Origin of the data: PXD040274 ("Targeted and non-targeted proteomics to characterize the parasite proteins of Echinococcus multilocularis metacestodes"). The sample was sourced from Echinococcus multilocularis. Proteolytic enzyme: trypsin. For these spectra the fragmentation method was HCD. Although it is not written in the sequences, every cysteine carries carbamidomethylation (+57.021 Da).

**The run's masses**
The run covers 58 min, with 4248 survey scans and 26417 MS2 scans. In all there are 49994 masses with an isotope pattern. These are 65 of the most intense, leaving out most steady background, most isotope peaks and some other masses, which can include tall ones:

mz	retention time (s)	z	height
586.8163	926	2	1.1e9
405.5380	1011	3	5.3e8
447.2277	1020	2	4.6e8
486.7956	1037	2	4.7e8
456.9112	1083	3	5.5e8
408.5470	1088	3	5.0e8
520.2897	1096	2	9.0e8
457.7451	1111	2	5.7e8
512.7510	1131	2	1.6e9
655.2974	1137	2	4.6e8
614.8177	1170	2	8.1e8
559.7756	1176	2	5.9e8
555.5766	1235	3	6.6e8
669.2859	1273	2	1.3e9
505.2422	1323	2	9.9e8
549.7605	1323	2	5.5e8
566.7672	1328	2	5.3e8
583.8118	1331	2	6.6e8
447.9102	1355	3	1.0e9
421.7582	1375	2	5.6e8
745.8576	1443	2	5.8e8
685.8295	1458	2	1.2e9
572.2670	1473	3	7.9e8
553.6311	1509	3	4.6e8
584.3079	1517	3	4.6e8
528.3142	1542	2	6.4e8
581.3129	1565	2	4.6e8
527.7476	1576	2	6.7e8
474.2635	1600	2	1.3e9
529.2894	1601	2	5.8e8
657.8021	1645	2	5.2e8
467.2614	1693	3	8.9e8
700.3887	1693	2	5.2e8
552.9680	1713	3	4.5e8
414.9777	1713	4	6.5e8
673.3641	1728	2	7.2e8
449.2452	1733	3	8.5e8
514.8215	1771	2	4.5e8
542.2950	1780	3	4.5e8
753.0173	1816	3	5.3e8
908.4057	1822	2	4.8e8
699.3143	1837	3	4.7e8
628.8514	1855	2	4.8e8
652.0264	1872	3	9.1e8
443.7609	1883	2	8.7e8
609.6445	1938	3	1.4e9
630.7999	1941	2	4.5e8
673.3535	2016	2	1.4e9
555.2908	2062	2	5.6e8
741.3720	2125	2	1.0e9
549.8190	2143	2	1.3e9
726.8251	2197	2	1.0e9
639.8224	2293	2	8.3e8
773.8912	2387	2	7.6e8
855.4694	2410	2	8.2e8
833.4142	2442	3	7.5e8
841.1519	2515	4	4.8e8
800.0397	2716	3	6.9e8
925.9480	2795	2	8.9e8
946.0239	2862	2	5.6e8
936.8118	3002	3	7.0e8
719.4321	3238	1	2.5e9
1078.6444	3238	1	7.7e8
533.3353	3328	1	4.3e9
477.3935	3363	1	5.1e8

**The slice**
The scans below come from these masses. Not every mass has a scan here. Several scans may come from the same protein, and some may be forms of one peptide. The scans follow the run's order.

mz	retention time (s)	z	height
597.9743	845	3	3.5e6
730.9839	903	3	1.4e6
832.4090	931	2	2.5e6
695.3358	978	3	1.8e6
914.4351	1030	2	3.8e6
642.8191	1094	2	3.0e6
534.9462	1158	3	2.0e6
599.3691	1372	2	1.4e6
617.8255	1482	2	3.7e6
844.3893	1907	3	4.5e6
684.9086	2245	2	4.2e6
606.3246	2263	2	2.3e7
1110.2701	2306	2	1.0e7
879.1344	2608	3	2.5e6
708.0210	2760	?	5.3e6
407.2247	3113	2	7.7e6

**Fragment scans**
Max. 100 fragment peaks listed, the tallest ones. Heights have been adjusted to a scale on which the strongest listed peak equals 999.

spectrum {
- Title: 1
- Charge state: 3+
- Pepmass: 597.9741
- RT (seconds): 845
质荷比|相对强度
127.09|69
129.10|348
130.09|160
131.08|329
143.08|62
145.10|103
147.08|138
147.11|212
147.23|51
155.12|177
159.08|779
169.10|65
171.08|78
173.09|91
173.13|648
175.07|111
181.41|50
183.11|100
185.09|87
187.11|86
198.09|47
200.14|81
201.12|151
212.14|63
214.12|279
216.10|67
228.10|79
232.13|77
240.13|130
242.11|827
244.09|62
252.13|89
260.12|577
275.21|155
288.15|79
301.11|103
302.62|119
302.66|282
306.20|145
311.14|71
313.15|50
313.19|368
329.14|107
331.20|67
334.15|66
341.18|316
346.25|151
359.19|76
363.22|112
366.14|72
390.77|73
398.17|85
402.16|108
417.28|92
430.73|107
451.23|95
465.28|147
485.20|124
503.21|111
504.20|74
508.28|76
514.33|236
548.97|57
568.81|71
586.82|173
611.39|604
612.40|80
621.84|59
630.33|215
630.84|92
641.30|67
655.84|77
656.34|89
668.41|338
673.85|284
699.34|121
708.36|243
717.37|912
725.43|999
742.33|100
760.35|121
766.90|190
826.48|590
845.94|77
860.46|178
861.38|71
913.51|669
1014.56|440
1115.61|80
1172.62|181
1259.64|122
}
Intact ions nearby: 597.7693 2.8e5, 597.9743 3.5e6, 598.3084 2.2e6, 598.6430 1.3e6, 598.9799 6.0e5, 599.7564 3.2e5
Fragment matches: [(147.11, "y1"), (275.21, "y2"), (346.25, "y3"), (417.28, "y4"), (514.33, "y5"), (611.39, "y6"), (306.20, "y6(2+)"), (668.41, "y7"), (725.43, "y8"), (363.22, "y8(2+)"), (826.48, "y9"), (913.51, "y10"), (1014.56, "y11"), (1115.61, "y12"), (1172.62, "y13"), (586.82, "y13(2+)"), (630.33, "y14(2+)"), (673.85, "y15(2+)"), (717.37, "y16(2+)"), (766.90, "y17(2+)"), (845.94, "y19(2+)"), (159.08, "b2"), (260.12, "b3"), (359.19, "b4"), (129.10, "y1-H2O"), (130.09, "y1-NH3"), (708.36, "y16-H2O(2+)"), (242.11, "b3-H2O"), (341.18, "b4-H2O"), (760.35, "b9-H2O"), (131.08, "a2"), (232.13, "a3"), (331.20, "a4"), (143.08, "internal AA"), (147.08, "internal SS-CO"), (169.10, "internal PA"), (173.13, "internal TV-CO"), (175.07, "internal SS"), (183.11, "internal TV-H2O"), (187.11, "internal VS"), (198.09, "internal TGG-H2O"), (200.14, "internal AK"), (201.12, "internal TV"), (216.10, "internal TGG"), (240.13, "internal PAA"), (252.13, "internal GPP"), (288.15, "internal TVS"), (313.15, "internal TGGP"), (465.28, "internal PPAAK")]
Sequence: TGTVSSSGTTSTGGPPAAKK
Confidence in the match: very high

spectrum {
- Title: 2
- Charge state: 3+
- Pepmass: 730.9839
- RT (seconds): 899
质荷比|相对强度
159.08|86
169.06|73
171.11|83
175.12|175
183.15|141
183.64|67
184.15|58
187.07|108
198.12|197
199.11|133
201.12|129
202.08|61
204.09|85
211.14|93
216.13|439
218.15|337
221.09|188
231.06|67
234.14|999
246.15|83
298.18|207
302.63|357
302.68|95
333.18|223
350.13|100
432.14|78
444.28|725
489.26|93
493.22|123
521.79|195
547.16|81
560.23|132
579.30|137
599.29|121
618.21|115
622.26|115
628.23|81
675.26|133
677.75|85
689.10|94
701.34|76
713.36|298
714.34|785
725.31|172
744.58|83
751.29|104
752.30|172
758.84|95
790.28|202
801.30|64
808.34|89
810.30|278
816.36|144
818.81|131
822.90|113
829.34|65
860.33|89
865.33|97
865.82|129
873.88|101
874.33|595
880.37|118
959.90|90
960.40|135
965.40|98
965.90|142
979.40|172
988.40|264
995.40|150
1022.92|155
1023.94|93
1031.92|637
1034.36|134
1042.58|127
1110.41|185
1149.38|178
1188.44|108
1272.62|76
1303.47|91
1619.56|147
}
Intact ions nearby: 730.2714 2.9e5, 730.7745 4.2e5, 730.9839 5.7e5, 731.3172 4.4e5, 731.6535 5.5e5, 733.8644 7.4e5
Fragment matches: [(234.14, "y2"), (444.28, "y4"), (1042.58, "y9"), (521.79, "y9(2+)"), (579.30, "y10(2+)"), (1272.62, "y11"), (701.34, "y12(2+)"), (758.84, "y13(2+)"), (816.36, "y14(2+)"), (873.88, "y15(2+)"), (959.90, "y17(2+)"), (988.40, "y18(2+)"), (1031.92, "y19(2+)"), (216.13, "b2"), (560.23, "b6"), (675.26, "b7"), (790.28, "b8"), (1034.36, "b10"), (1149.38, "b11"), (810.30, "b15(2+)"), (874.33, "b16(2+)"), (979.40, "b18(2+)"), (1022.92, "b19(2+)"), (198.12, "b2-H2O"), (199.11, "b2-NH3"), (801.30, "b15-H2O(2+)"), (865.33, "b16-H2O(2+)"), (865.82, "b16-NH3(2+)"), (725.31, "precursor-NH3(3+)"), (159.08, "internal DA-CO"), (183.15, "internal PL-CO"), (187.07, "internal DA"), (201.12, "internal LS"), (202.08, "internal SGG"), (211.14, "internal PL"), (231.06, "internal DD"), (298.18, "internal PLS"), (960.40, "y17(2+) M+1")]
Sequence: KSGGDDDDEDDANREQPLSK
Confidence in the match: very high

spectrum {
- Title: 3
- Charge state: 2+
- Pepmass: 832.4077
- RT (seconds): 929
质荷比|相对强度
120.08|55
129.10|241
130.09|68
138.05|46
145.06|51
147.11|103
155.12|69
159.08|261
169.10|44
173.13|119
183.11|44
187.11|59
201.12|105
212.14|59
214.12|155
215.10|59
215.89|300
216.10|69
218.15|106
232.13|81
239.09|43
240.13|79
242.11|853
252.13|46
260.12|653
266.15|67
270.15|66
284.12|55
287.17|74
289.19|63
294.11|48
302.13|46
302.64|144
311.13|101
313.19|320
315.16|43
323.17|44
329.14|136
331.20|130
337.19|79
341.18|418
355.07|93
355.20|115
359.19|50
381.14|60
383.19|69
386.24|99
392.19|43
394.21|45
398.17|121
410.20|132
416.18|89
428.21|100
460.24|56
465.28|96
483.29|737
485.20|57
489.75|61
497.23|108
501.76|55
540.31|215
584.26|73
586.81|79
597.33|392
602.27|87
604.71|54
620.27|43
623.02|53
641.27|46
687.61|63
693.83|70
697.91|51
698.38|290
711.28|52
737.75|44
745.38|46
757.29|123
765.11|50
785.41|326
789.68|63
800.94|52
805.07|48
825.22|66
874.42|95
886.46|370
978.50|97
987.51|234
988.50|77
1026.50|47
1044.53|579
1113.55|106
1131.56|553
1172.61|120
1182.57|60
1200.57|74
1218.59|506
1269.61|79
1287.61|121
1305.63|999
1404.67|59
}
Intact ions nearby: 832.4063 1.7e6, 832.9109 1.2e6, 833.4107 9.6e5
Relative to scan 1, this peptide measures about 128.10 Da lighter. Recurring here: scan 1's b2, b3, b4 and y1. Shifted by that mass: scan 1's y3 to 218.15 (y2 here), y4 to 289.19 (y3 here), y5 to 386.24 (y4 here), y6 to 483.29 (y5 here), y7 to 540.31 (y6 here).
Fragment matches: [(147.11, "y1"), (218.15, "y2"), (289.19, "y3"), (386.24, "y4"), (483.29, "y5"), (540.31, "y6"), (597.33, "y7"), (698.38, "y8"), (785.41, "y9"), (886.46, "y10"), (987.51, "y11"), (1044.53, "y12"), (1131.56, "y13"), (1218.59, "y14"), (1305.63, "y15"), (159.08, "b2"), (260.12, "b3"), (359.19, "b4"), (129.10, "y1-H2O"), (130.09, "y1-NH3"), (201.12, "y2-NH3"), (1113.55, "y13-H2O"), (1287.61, "y15-H2O"), (242.11, "b3-H2O"), (341.18, "b4-H2O"), (428.21, "b5-H2O"), (602.27, "b7-H2O"), (232.13, "a3"), (331.20, "a4"), (169.10, "internal PA"), (187.11, "internal VS"), (216.10, "internal TGG"), (240.13, "internal PAA"), (252.13, "internal GPP"), (266.15, "internal PPA"), (323.17, "internal GPPA"), (337.19, "internal PPAA")]
Sequence: TGTVSSSGTTSTGGPPAAK
Confidence in the match: very high

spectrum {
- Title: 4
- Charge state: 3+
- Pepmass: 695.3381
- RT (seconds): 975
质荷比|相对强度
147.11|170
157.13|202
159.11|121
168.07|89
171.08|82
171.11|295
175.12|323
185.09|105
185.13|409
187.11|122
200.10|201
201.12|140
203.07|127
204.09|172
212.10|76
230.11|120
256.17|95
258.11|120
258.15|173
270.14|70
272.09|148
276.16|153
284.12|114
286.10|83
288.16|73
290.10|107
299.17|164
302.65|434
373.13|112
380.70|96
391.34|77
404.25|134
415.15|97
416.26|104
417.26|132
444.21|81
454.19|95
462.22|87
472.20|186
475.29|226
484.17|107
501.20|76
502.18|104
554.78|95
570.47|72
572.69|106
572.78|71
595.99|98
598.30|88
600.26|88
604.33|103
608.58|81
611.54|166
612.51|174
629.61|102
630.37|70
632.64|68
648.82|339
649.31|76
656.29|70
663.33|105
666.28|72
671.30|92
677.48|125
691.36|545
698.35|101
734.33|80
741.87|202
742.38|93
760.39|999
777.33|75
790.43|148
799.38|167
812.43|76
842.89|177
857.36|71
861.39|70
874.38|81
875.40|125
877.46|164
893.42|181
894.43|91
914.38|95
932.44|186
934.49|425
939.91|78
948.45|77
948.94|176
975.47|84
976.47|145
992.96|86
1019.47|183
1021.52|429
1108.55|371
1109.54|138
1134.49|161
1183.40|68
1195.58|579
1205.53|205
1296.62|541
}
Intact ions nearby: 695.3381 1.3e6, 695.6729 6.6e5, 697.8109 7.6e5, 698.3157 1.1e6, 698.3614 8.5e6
Fragment matches: [(147.11, "y1"), (276.16, "y2"), (404.25, "y3"), (475.29, "y4"), (604.33, "y5"), (691.36, "y6"), (790.43, "y7"), (877.46, "y8"), (934.49, "y9"), (1021.52, "y10"), (1108.55, "y11"), (554.78, "y11(2+)"), (1195.58, "y12"), (598.30, "y12(2+)"), (1296.62, "y13"), (648.82, "y13(2+)"), (698.35, "y14(2+)"), (741.87, "y15(2+)"), (799.38, "y16(2+)"), (842.89, "y17(2+)"), (893.42, "y18(2+)"), (992.96, "y20(2+)"), (171.11, "b2"), (299.17, "b3"), (976.47, "b10"), (258.15, "y2-H2O"), (948.45, "y19-H2O(2+)"), (948.94, "y19-NH3(2+)"), (671.30, "b7-H2O"), (159.11, "internal SV-CO"), (187.11, "internal SV"), (200.10, "internal AQ"), (201.12, "internal VT"), (203.07, "internal SD"), (212.10, "internal QT-H2O"), (230.11, "internal QT"), (270.14, "internal SVT-H2O"), (272.09, "internal SDS-H2O"), (288.16, "internal SVT"), (290.10, "internal SDS")]
Sequence: VAQTSDSVTSSSGSVSEAKEK
Confidence in the match: very high

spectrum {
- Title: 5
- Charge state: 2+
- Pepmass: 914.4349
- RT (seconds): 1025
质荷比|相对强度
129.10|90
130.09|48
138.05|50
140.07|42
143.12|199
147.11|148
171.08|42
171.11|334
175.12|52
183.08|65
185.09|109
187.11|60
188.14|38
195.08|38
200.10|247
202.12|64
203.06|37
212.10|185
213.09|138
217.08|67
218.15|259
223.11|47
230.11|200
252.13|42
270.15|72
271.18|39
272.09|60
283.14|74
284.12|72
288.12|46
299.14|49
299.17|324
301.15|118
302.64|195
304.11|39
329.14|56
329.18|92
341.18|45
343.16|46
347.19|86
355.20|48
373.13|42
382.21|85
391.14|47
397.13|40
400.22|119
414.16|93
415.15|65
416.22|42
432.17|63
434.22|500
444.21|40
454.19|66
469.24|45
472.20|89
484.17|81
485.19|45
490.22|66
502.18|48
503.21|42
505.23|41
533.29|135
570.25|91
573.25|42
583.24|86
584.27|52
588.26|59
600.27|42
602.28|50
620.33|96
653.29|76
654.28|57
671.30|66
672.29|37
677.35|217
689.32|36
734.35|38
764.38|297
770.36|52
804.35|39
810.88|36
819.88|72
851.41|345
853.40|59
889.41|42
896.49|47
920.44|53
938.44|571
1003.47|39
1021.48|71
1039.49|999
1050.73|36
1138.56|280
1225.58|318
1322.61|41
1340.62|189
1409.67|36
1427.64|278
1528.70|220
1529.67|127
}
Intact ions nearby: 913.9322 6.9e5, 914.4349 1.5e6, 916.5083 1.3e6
Fragment matches: [(147.11, "y1"), (218.15, "y2"), (347.19, "y3"), (434.22, "y4"), (533.29, "y5"), (620.33, "y6"), (677.35, "y7"), (764.38, "y8"), (851.41, "y9"), (938.44, "y10"), (1039.49, "y11"), (1138.56, "y12"), (1225.58, "y13"), (1340.62, "y14"), (1427.64, "y15"), (1528.70, "y16"), (171.11, "b2"), (299.17, "b3"), (400.22, "b4"), (602.28, "b6"), (129.10, "y1-H2O"), (130.09, "y1-NH3"), (329.18, "y3-H2O"), (416.22, "y4-H2O"), (920.44, "y10-H2O"), (1021.48, "y11-H2O"), (1322.61, "y14-H2O"), (819.88, "y17-H2O(2+)"), (382.21, "b4-H2O"), (469.24, "b5-H2O"), (584.27, "b6-H2O"), (671.30, "b7-H2O"), (672.29, "b7-NH3"), (770.36, "b8-H2O"), (143.12, "a2"), (271.18, "a3"), (187.11, "internal SV"), (200.10, "internal AQ"), (202.12, "internal QT-CO"), (203.06, "internal SD"), (212.10, "internal QT-H2O"), (217.08, "internal SE"), (230.11, "internal QT"), (283.14, "internal AQT-H2O"), (288.12, "internal SEA"), (301.15, "internal AQT"), (304.11, "internal TSD"), (391.14, "internal TSDS"), (432.17, "internal QTSD")]
Sequence: VAQTSDSVTSSSGSVSEAK picked at isotope +1
Confidence in the match: very high

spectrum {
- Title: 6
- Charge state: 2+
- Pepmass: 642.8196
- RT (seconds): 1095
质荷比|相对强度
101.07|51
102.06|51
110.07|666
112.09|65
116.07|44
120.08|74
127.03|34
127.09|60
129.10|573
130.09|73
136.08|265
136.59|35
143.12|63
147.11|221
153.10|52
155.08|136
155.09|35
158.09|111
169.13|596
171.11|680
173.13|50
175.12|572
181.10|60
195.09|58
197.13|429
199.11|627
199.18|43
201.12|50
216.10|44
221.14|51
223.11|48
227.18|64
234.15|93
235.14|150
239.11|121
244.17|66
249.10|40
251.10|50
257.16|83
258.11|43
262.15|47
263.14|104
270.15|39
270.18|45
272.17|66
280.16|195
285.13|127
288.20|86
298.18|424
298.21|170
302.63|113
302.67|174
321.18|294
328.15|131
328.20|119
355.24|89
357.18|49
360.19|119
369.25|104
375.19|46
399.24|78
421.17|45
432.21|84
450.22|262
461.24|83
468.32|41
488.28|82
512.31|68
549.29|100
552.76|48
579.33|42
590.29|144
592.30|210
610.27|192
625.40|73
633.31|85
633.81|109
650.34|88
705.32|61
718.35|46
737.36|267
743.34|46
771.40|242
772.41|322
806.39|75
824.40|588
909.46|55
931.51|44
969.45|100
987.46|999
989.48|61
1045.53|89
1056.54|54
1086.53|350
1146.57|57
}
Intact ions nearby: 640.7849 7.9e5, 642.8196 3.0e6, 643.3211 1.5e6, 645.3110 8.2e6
Fragment matches: [(147.11, "y1"), (234.15, "y2"), (321.18, "y3"), (450.22, "y4"), (549.29, "y5"), (650.34, "y6"), (737.36, "y7"), (824.40, "y8"), (987.46, "y9"), (1086.53, "y10"), (592.30, "y11(2+)"), (199.11, "b2"), (298.18, "b3"), (461.24, "b4"), (129.10, "y1-H2O"), (130.09, "y1-NH3"), (432.21, "y4-H2O"), (633.31, "y6-NH3"), (806.39, "y8-H2O"), (969.45, "y9-H2O"), (181.10, "b2-H2O"), (280.16, "b3-H2O"), (171.11, "a2"), (270.18, "a3"), (633.81, "precursor-H2O(2+)"), (169.13, "internal PV-CO"), (173.13, "internal TV-CO"), (197.13, "internal PV"), (201.12, "internal TV"), (223.11, "internal YS-CO"), (235.14, "internal VY-CO"), (251.10, "internal YS"), (263.14, "internal VY"), (360.19, "internal PVY"), (375.19, "internal SSTV"), (102.06, "imm E"), (136.08, "imm Y")]
Sequence: TPVYSSTVESSK
Confidence in the match: very high

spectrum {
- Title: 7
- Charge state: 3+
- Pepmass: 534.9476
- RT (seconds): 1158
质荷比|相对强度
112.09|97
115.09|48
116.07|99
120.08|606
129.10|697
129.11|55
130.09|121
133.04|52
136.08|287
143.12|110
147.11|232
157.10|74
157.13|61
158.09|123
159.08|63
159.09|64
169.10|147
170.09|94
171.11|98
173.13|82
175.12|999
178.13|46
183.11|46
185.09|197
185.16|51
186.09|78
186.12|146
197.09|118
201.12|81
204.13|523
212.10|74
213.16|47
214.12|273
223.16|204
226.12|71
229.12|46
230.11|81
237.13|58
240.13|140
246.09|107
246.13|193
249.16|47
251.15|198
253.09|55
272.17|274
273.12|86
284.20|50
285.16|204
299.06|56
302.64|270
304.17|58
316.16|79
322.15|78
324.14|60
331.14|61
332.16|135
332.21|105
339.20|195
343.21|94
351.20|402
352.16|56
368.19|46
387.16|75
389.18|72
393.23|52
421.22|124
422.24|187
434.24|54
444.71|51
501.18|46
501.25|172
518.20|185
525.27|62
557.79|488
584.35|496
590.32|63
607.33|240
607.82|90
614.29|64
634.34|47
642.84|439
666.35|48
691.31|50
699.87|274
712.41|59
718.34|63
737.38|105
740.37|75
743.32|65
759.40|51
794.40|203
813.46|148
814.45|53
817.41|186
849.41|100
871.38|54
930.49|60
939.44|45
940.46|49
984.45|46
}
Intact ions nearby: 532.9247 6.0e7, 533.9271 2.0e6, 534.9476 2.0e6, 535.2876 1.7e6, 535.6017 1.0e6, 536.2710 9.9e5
Fragment matches: nothing assigned
Sequence: no confident match

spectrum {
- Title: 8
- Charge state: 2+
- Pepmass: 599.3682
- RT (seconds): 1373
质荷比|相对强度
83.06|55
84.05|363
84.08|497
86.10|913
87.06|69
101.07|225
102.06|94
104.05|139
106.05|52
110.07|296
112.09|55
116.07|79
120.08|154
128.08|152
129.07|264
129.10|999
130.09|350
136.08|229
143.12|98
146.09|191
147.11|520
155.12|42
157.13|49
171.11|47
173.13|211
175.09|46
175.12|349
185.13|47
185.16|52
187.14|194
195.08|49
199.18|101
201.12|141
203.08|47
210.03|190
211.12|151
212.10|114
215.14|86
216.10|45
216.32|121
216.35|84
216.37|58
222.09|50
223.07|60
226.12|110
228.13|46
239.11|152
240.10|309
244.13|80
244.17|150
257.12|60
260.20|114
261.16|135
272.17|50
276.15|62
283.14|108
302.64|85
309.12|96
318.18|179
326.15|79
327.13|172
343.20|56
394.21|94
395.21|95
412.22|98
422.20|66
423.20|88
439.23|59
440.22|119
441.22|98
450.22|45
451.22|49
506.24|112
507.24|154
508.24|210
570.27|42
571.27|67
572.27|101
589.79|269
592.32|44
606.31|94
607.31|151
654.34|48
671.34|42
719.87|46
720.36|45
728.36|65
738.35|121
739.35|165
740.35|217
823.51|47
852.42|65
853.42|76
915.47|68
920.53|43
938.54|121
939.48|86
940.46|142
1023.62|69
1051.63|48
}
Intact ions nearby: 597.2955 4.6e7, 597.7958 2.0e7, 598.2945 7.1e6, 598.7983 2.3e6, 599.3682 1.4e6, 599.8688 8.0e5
Fragment matches: [(147.11, "y1"), (260.20, "y2"), (938.54, "b9"), (1051.63, "b10"), (129.10, "y1-H2O"), (130.09, "y1-NH3"), (920.53, "b9-H2O"), (199.18, "a2"), (84.08, "imm K-NH3"), (86.10, "imm L/I"), (87.06, "imm N"), (112.09, "imm R-NH3")]
Sequence: LLNRPSVASLK
Confidence in the match: very low

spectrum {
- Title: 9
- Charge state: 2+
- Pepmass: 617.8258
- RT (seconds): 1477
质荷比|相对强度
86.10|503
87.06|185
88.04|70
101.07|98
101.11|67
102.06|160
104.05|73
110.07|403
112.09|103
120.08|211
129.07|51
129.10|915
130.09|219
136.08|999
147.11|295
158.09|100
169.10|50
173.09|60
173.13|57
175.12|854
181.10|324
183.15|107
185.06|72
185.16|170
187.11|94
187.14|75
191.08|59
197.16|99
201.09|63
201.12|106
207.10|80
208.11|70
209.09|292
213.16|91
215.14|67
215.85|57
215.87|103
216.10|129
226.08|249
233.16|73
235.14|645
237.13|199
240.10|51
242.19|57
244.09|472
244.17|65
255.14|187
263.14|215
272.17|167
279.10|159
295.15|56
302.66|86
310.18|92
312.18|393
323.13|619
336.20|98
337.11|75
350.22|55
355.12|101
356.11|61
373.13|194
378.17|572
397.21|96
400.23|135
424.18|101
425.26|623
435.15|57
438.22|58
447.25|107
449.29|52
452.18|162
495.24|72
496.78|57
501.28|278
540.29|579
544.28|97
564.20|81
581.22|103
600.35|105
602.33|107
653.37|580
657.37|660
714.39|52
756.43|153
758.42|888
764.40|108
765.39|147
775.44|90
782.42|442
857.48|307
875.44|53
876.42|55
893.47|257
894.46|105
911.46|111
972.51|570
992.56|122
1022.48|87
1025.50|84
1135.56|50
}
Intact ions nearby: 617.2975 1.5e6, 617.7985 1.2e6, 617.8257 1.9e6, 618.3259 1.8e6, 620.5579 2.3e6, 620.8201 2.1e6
Fragment matches: [(175.12, "y1"), (272.17, "y2"), (400.23, "y4"), (501.28, "y5"), (600.35, "y6"), (657.37, "y7"), (758.42, "y8"), (857.48, "y9"), (972.51, "y10"), (1135.56, "y11"), (263.14, "b2"), (378.17, "b3"), (158.09, "y1-NH3"), (255.14, "y2-NH3"), (235.14, "a2"), (88.04, "imm D"), (112.09, "imm R-NH3"), (136.08, "imm Y")]
Sequence: VYDVTGVTGAPR
Confidence in the match: very high

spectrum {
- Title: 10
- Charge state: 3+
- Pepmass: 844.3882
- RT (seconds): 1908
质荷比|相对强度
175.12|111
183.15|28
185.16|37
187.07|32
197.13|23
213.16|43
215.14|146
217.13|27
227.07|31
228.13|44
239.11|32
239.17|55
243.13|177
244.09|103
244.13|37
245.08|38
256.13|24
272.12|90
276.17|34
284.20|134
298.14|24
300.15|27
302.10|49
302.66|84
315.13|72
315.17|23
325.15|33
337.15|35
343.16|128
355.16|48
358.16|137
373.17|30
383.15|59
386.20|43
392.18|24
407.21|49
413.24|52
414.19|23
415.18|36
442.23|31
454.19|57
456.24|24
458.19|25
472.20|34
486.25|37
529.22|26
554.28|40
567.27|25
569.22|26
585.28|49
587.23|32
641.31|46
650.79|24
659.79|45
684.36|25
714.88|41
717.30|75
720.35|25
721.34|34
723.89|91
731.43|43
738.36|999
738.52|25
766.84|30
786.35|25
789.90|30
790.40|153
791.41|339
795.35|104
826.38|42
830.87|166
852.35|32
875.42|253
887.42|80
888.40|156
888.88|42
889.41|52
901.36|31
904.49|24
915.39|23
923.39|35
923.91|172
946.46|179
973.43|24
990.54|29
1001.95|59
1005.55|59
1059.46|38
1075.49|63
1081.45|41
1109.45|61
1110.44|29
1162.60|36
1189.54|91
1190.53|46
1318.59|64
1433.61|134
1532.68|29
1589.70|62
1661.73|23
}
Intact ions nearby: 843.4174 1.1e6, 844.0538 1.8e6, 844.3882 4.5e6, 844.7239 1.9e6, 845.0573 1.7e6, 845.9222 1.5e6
Fragment matches: [(175.12, "y1"), (276.17, "y2"), (407.21, "y3"), (554.28, "y4"), (641.31, "y5"), (738.36, "y6"), (875.42, "y7"), (946.46, "y8"), (1075.49, "y9"), (1189.54, "y10"), (1318.59, "y11"), (659.79, "y11(2+)"), (1433.61, "y12"), (717.30, "y12(2+)"), (1532.68, "y13"), (766.84, "y13(2+)"), (1589.70, "y14"), (795.35, "y14(2+)"), (830.87, "y15(2+)"), (888.40, "y16(2+)"), (923.91, "y17(2+)"), (973.43, "y18(2+)"), (1001.95, "y19(2+)"), (1059.46, "y20(2+)"), (284.20, "b3"), (413.24, "b4"), (585.28, "b6"), (684.36, "b7"), (720.35, "y6-H2O"), (721.34, "y6-NH3"), (650.79, "y11-H2O(2+)"), (786.35, "y14-H2O(2+)"), (915.39, "y17-NH3(2+)"), (567.27, "b6-H2O"), (185.16, "internal VL-CO"), (187.07, "internal AD"), (213.16, "internal VL"), (215.14, "internal LE-CO"), (227.07, "internal ED-H2O"), (228.13, "internal GVA"), (243.13, "internal LE"), (244.09, "internal EN"), (245.08, "internal ED"), (272.12, "internal DGV"), (302.10, "internal EDG"), (315.13, "internal NEA"), (343.16, "internal DGVA"), (358.16, "internal LED"), (415.18, "internal LEDG"), (458.19, "internal VDEN")]
Sequence: AVLEDGVADAGVDENEAHPSFMTR picked at isotope +1
Confidence in the match: very high

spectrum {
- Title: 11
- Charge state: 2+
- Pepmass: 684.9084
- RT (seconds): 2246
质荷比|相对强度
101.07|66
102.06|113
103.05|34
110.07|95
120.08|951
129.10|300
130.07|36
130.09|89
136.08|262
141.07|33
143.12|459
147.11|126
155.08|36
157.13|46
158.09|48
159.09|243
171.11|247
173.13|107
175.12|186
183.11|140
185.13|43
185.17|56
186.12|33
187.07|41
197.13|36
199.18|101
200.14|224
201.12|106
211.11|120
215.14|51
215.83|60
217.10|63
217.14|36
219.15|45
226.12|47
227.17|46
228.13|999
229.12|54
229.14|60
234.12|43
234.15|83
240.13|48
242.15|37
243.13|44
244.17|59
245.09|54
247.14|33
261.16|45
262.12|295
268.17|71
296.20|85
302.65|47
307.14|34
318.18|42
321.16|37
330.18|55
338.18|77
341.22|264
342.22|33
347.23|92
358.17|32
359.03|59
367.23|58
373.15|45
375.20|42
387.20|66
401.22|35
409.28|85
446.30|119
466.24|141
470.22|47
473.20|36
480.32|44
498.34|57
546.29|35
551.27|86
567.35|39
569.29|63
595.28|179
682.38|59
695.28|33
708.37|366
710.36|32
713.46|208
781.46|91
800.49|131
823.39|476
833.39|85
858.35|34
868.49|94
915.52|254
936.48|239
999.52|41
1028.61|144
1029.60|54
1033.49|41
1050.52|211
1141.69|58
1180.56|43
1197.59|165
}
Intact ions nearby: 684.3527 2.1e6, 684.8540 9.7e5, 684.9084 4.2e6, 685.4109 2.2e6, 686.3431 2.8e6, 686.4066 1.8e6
Fragment matches: [(147.11, "y1"), (234.15, "y2"), (347.23, "y3"), (446.30, "y4"), (713.46, "y7"), (800.49, "y8"), (915.52, "y9"), (1028.61, "y10"), (1141.69, "y11"), (228.13, "b2"), (341.22, "b3"), (129.10, "y1-H2O"), (130.09, "y1-NH3"), (211.11, "b2-NH3"), (200.14, "a2"), (268.17, "internal PGI"), (367.23, "internal PGIV"), (480.32, "internal PGIVL")]
Sequence: INLIDSPGIVLSK
Confidence in the match: very high
Probable co-eluting peptide: AVFNLDLEQYR, 2+, precursor 684.35. Ions: b2 171.11, y1 175.12, b3 318.18, y2 338.18, y3 466.24, y4 595.28, y5 708.37, y6 823.39, y7 936.48, y8 1050.52, y9 1197.59

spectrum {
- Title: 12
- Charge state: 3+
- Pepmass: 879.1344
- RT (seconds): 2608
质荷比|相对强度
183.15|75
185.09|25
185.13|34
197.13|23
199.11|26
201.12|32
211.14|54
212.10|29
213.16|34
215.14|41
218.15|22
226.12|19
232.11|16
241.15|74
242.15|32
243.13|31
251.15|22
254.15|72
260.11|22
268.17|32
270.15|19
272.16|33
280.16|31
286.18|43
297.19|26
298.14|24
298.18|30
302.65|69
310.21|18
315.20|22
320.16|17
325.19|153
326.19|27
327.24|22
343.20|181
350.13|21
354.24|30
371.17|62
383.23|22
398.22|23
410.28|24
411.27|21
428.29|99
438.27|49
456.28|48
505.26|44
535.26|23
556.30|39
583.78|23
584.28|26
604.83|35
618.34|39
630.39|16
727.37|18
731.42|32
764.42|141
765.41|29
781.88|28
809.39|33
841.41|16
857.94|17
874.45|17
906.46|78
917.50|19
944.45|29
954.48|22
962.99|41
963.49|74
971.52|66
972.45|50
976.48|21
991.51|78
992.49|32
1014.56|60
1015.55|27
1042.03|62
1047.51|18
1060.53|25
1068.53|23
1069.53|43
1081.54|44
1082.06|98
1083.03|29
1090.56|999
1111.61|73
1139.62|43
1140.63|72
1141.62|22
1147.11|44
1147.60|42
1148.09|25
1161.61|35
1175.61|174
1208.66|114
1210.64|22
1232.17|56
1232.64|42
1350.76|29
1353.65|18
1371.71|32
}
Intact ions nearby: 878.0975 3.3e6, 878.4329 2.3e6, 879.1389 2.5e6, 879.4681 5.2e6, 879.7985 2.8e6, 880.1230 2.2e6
Fragment matches: [(505.26, "y4"), (618.34, "y5"), (731.42, "y6"), (917.50, "y7"), (1014.56, "y8"), (1111.61, "y9"), (556.30, "y9(2+)"), (1208.66, "y10"), (604.83, "y10(2+)"), (764.42, "y12(2+)"), (962.99, "y16(2+)"), (991.51, "y17(2+)"), (1042.03, "y18(2+)"), (1090.56, "y19(2+)"), (1175.61, "y21(2+)"), (286.18, "b3"), (343.20, "b4"), (456.28, "b5"), (954.48, "y16-NH3(2+)"), (1081.54, "y19-H2O(2+)"), (1082.06, "y19-NH3(2+)"), (268.17, "b3-H2O"), (325.19, "b4-H2O"), (438.27, "b5-H2O"), (315.20, "a4"), (428.29, "a5"), (183.15, "internal LP-CO"), (185.13, "internal AL"), (199.11, "internal PT"), (211.14, "internal LP"), (212.10, "internal PN"), (232.11, "internal MQ-CO"), (242.15, "internal ALG"), (260.11, "internal MQ"), (963.49, "y16(2+) M+1")]
Sequence: TALGLPTGPNADRYPPPWLIAMQR
Confidence in the match: very high

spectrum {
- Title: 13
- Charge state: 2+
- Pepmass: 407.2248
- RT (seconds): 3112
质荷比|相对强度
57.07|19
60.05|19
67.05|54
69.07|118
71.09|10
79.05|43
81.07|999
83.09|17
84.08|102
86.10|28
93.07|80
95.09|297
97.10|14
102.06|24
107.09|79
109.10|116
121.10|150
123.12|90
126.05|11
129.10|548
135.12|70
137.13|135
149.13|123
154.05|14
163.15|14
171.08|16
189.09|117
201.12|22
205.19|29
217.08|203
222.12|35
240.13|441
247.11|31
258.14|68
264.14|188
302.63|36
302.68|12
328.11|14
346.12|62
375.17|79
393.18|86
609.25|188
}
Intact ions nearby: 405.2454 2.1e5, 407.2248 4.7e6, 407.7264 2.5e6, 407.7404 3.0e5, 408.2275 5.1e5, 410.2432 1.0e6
Fragment matches: nothing assigned
Sequence: no confident match

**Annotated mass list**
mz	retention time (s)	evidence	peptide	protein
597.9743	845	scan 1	TGTVSSSGTTSTGGPPAAKK	Splicing factor 3b subunit 2 (A0A068Y0G3)
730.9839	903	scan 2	KSGGDDDDEDDANREQPLSK	Splicing factor 3b subunit 2 (A0A068Y0G3)
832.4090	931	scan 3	TGTVSSSGTTSTGGPPAAK	Splicing factor 3b subunit 2 (A0A068Y0G3)
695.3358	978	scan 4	VAQTSDSVTSSSGSVSEAKEK	Splicing factor 3b subunit 2 (A0A068Y0G3)
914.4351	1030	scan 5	VAQTSDSVTSSSGSVSEAK picked at isotope +1	Splicing factor 3b subunit 2 (A0A068Y0G3)
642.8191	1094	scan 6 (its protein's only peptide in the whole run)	TPVYSSTVESSK	Geranylgeranyl transferase type-2 subunit alpha (A0A068Y7H0) (rests on one peptide)
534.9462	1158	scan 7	no label	-
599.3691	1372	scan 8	LLNRPSVASLK (only a guess)	Splicing factor 3b subunit 2 (A0A068Y0G3), if the peptide is right
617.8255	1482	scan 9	VYDVTGVTGAPR	Splicing factor 3b subunit 2 (A0A068Y0G3)
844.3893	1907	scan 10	AVLEDGVADAGVDENEAHPSFMTR picked at isotope +1	Splicing factor 3b subunit 2 (A0A068Y0G3)
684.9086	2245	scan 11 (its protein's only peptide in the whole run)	INLIDSPGIVLSK	GTP binding domain protein (A0A068Y592) (rests on one peptide)
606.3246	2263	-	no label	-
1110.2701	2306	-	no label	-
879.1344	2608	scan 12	TALGLPTGPNADRYPPPWLIAMQR	Splicing factor 3b subunit 2 (A0A068Y0G3)
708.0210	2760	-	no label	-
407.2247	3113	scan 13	no label	-

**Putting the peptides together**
- Scans 1, 2, 3, 4, 5, 9, 10 and 12: 8 peptides of Splicing factor 3b subunit 2 (EmuJ_000523600, A0A068Y0G3). These scans cover residues 2-25, 52-72, 159-178, 342-365, 598-609 and 634-653 of its 659 residues. Scan 8 may belong here too.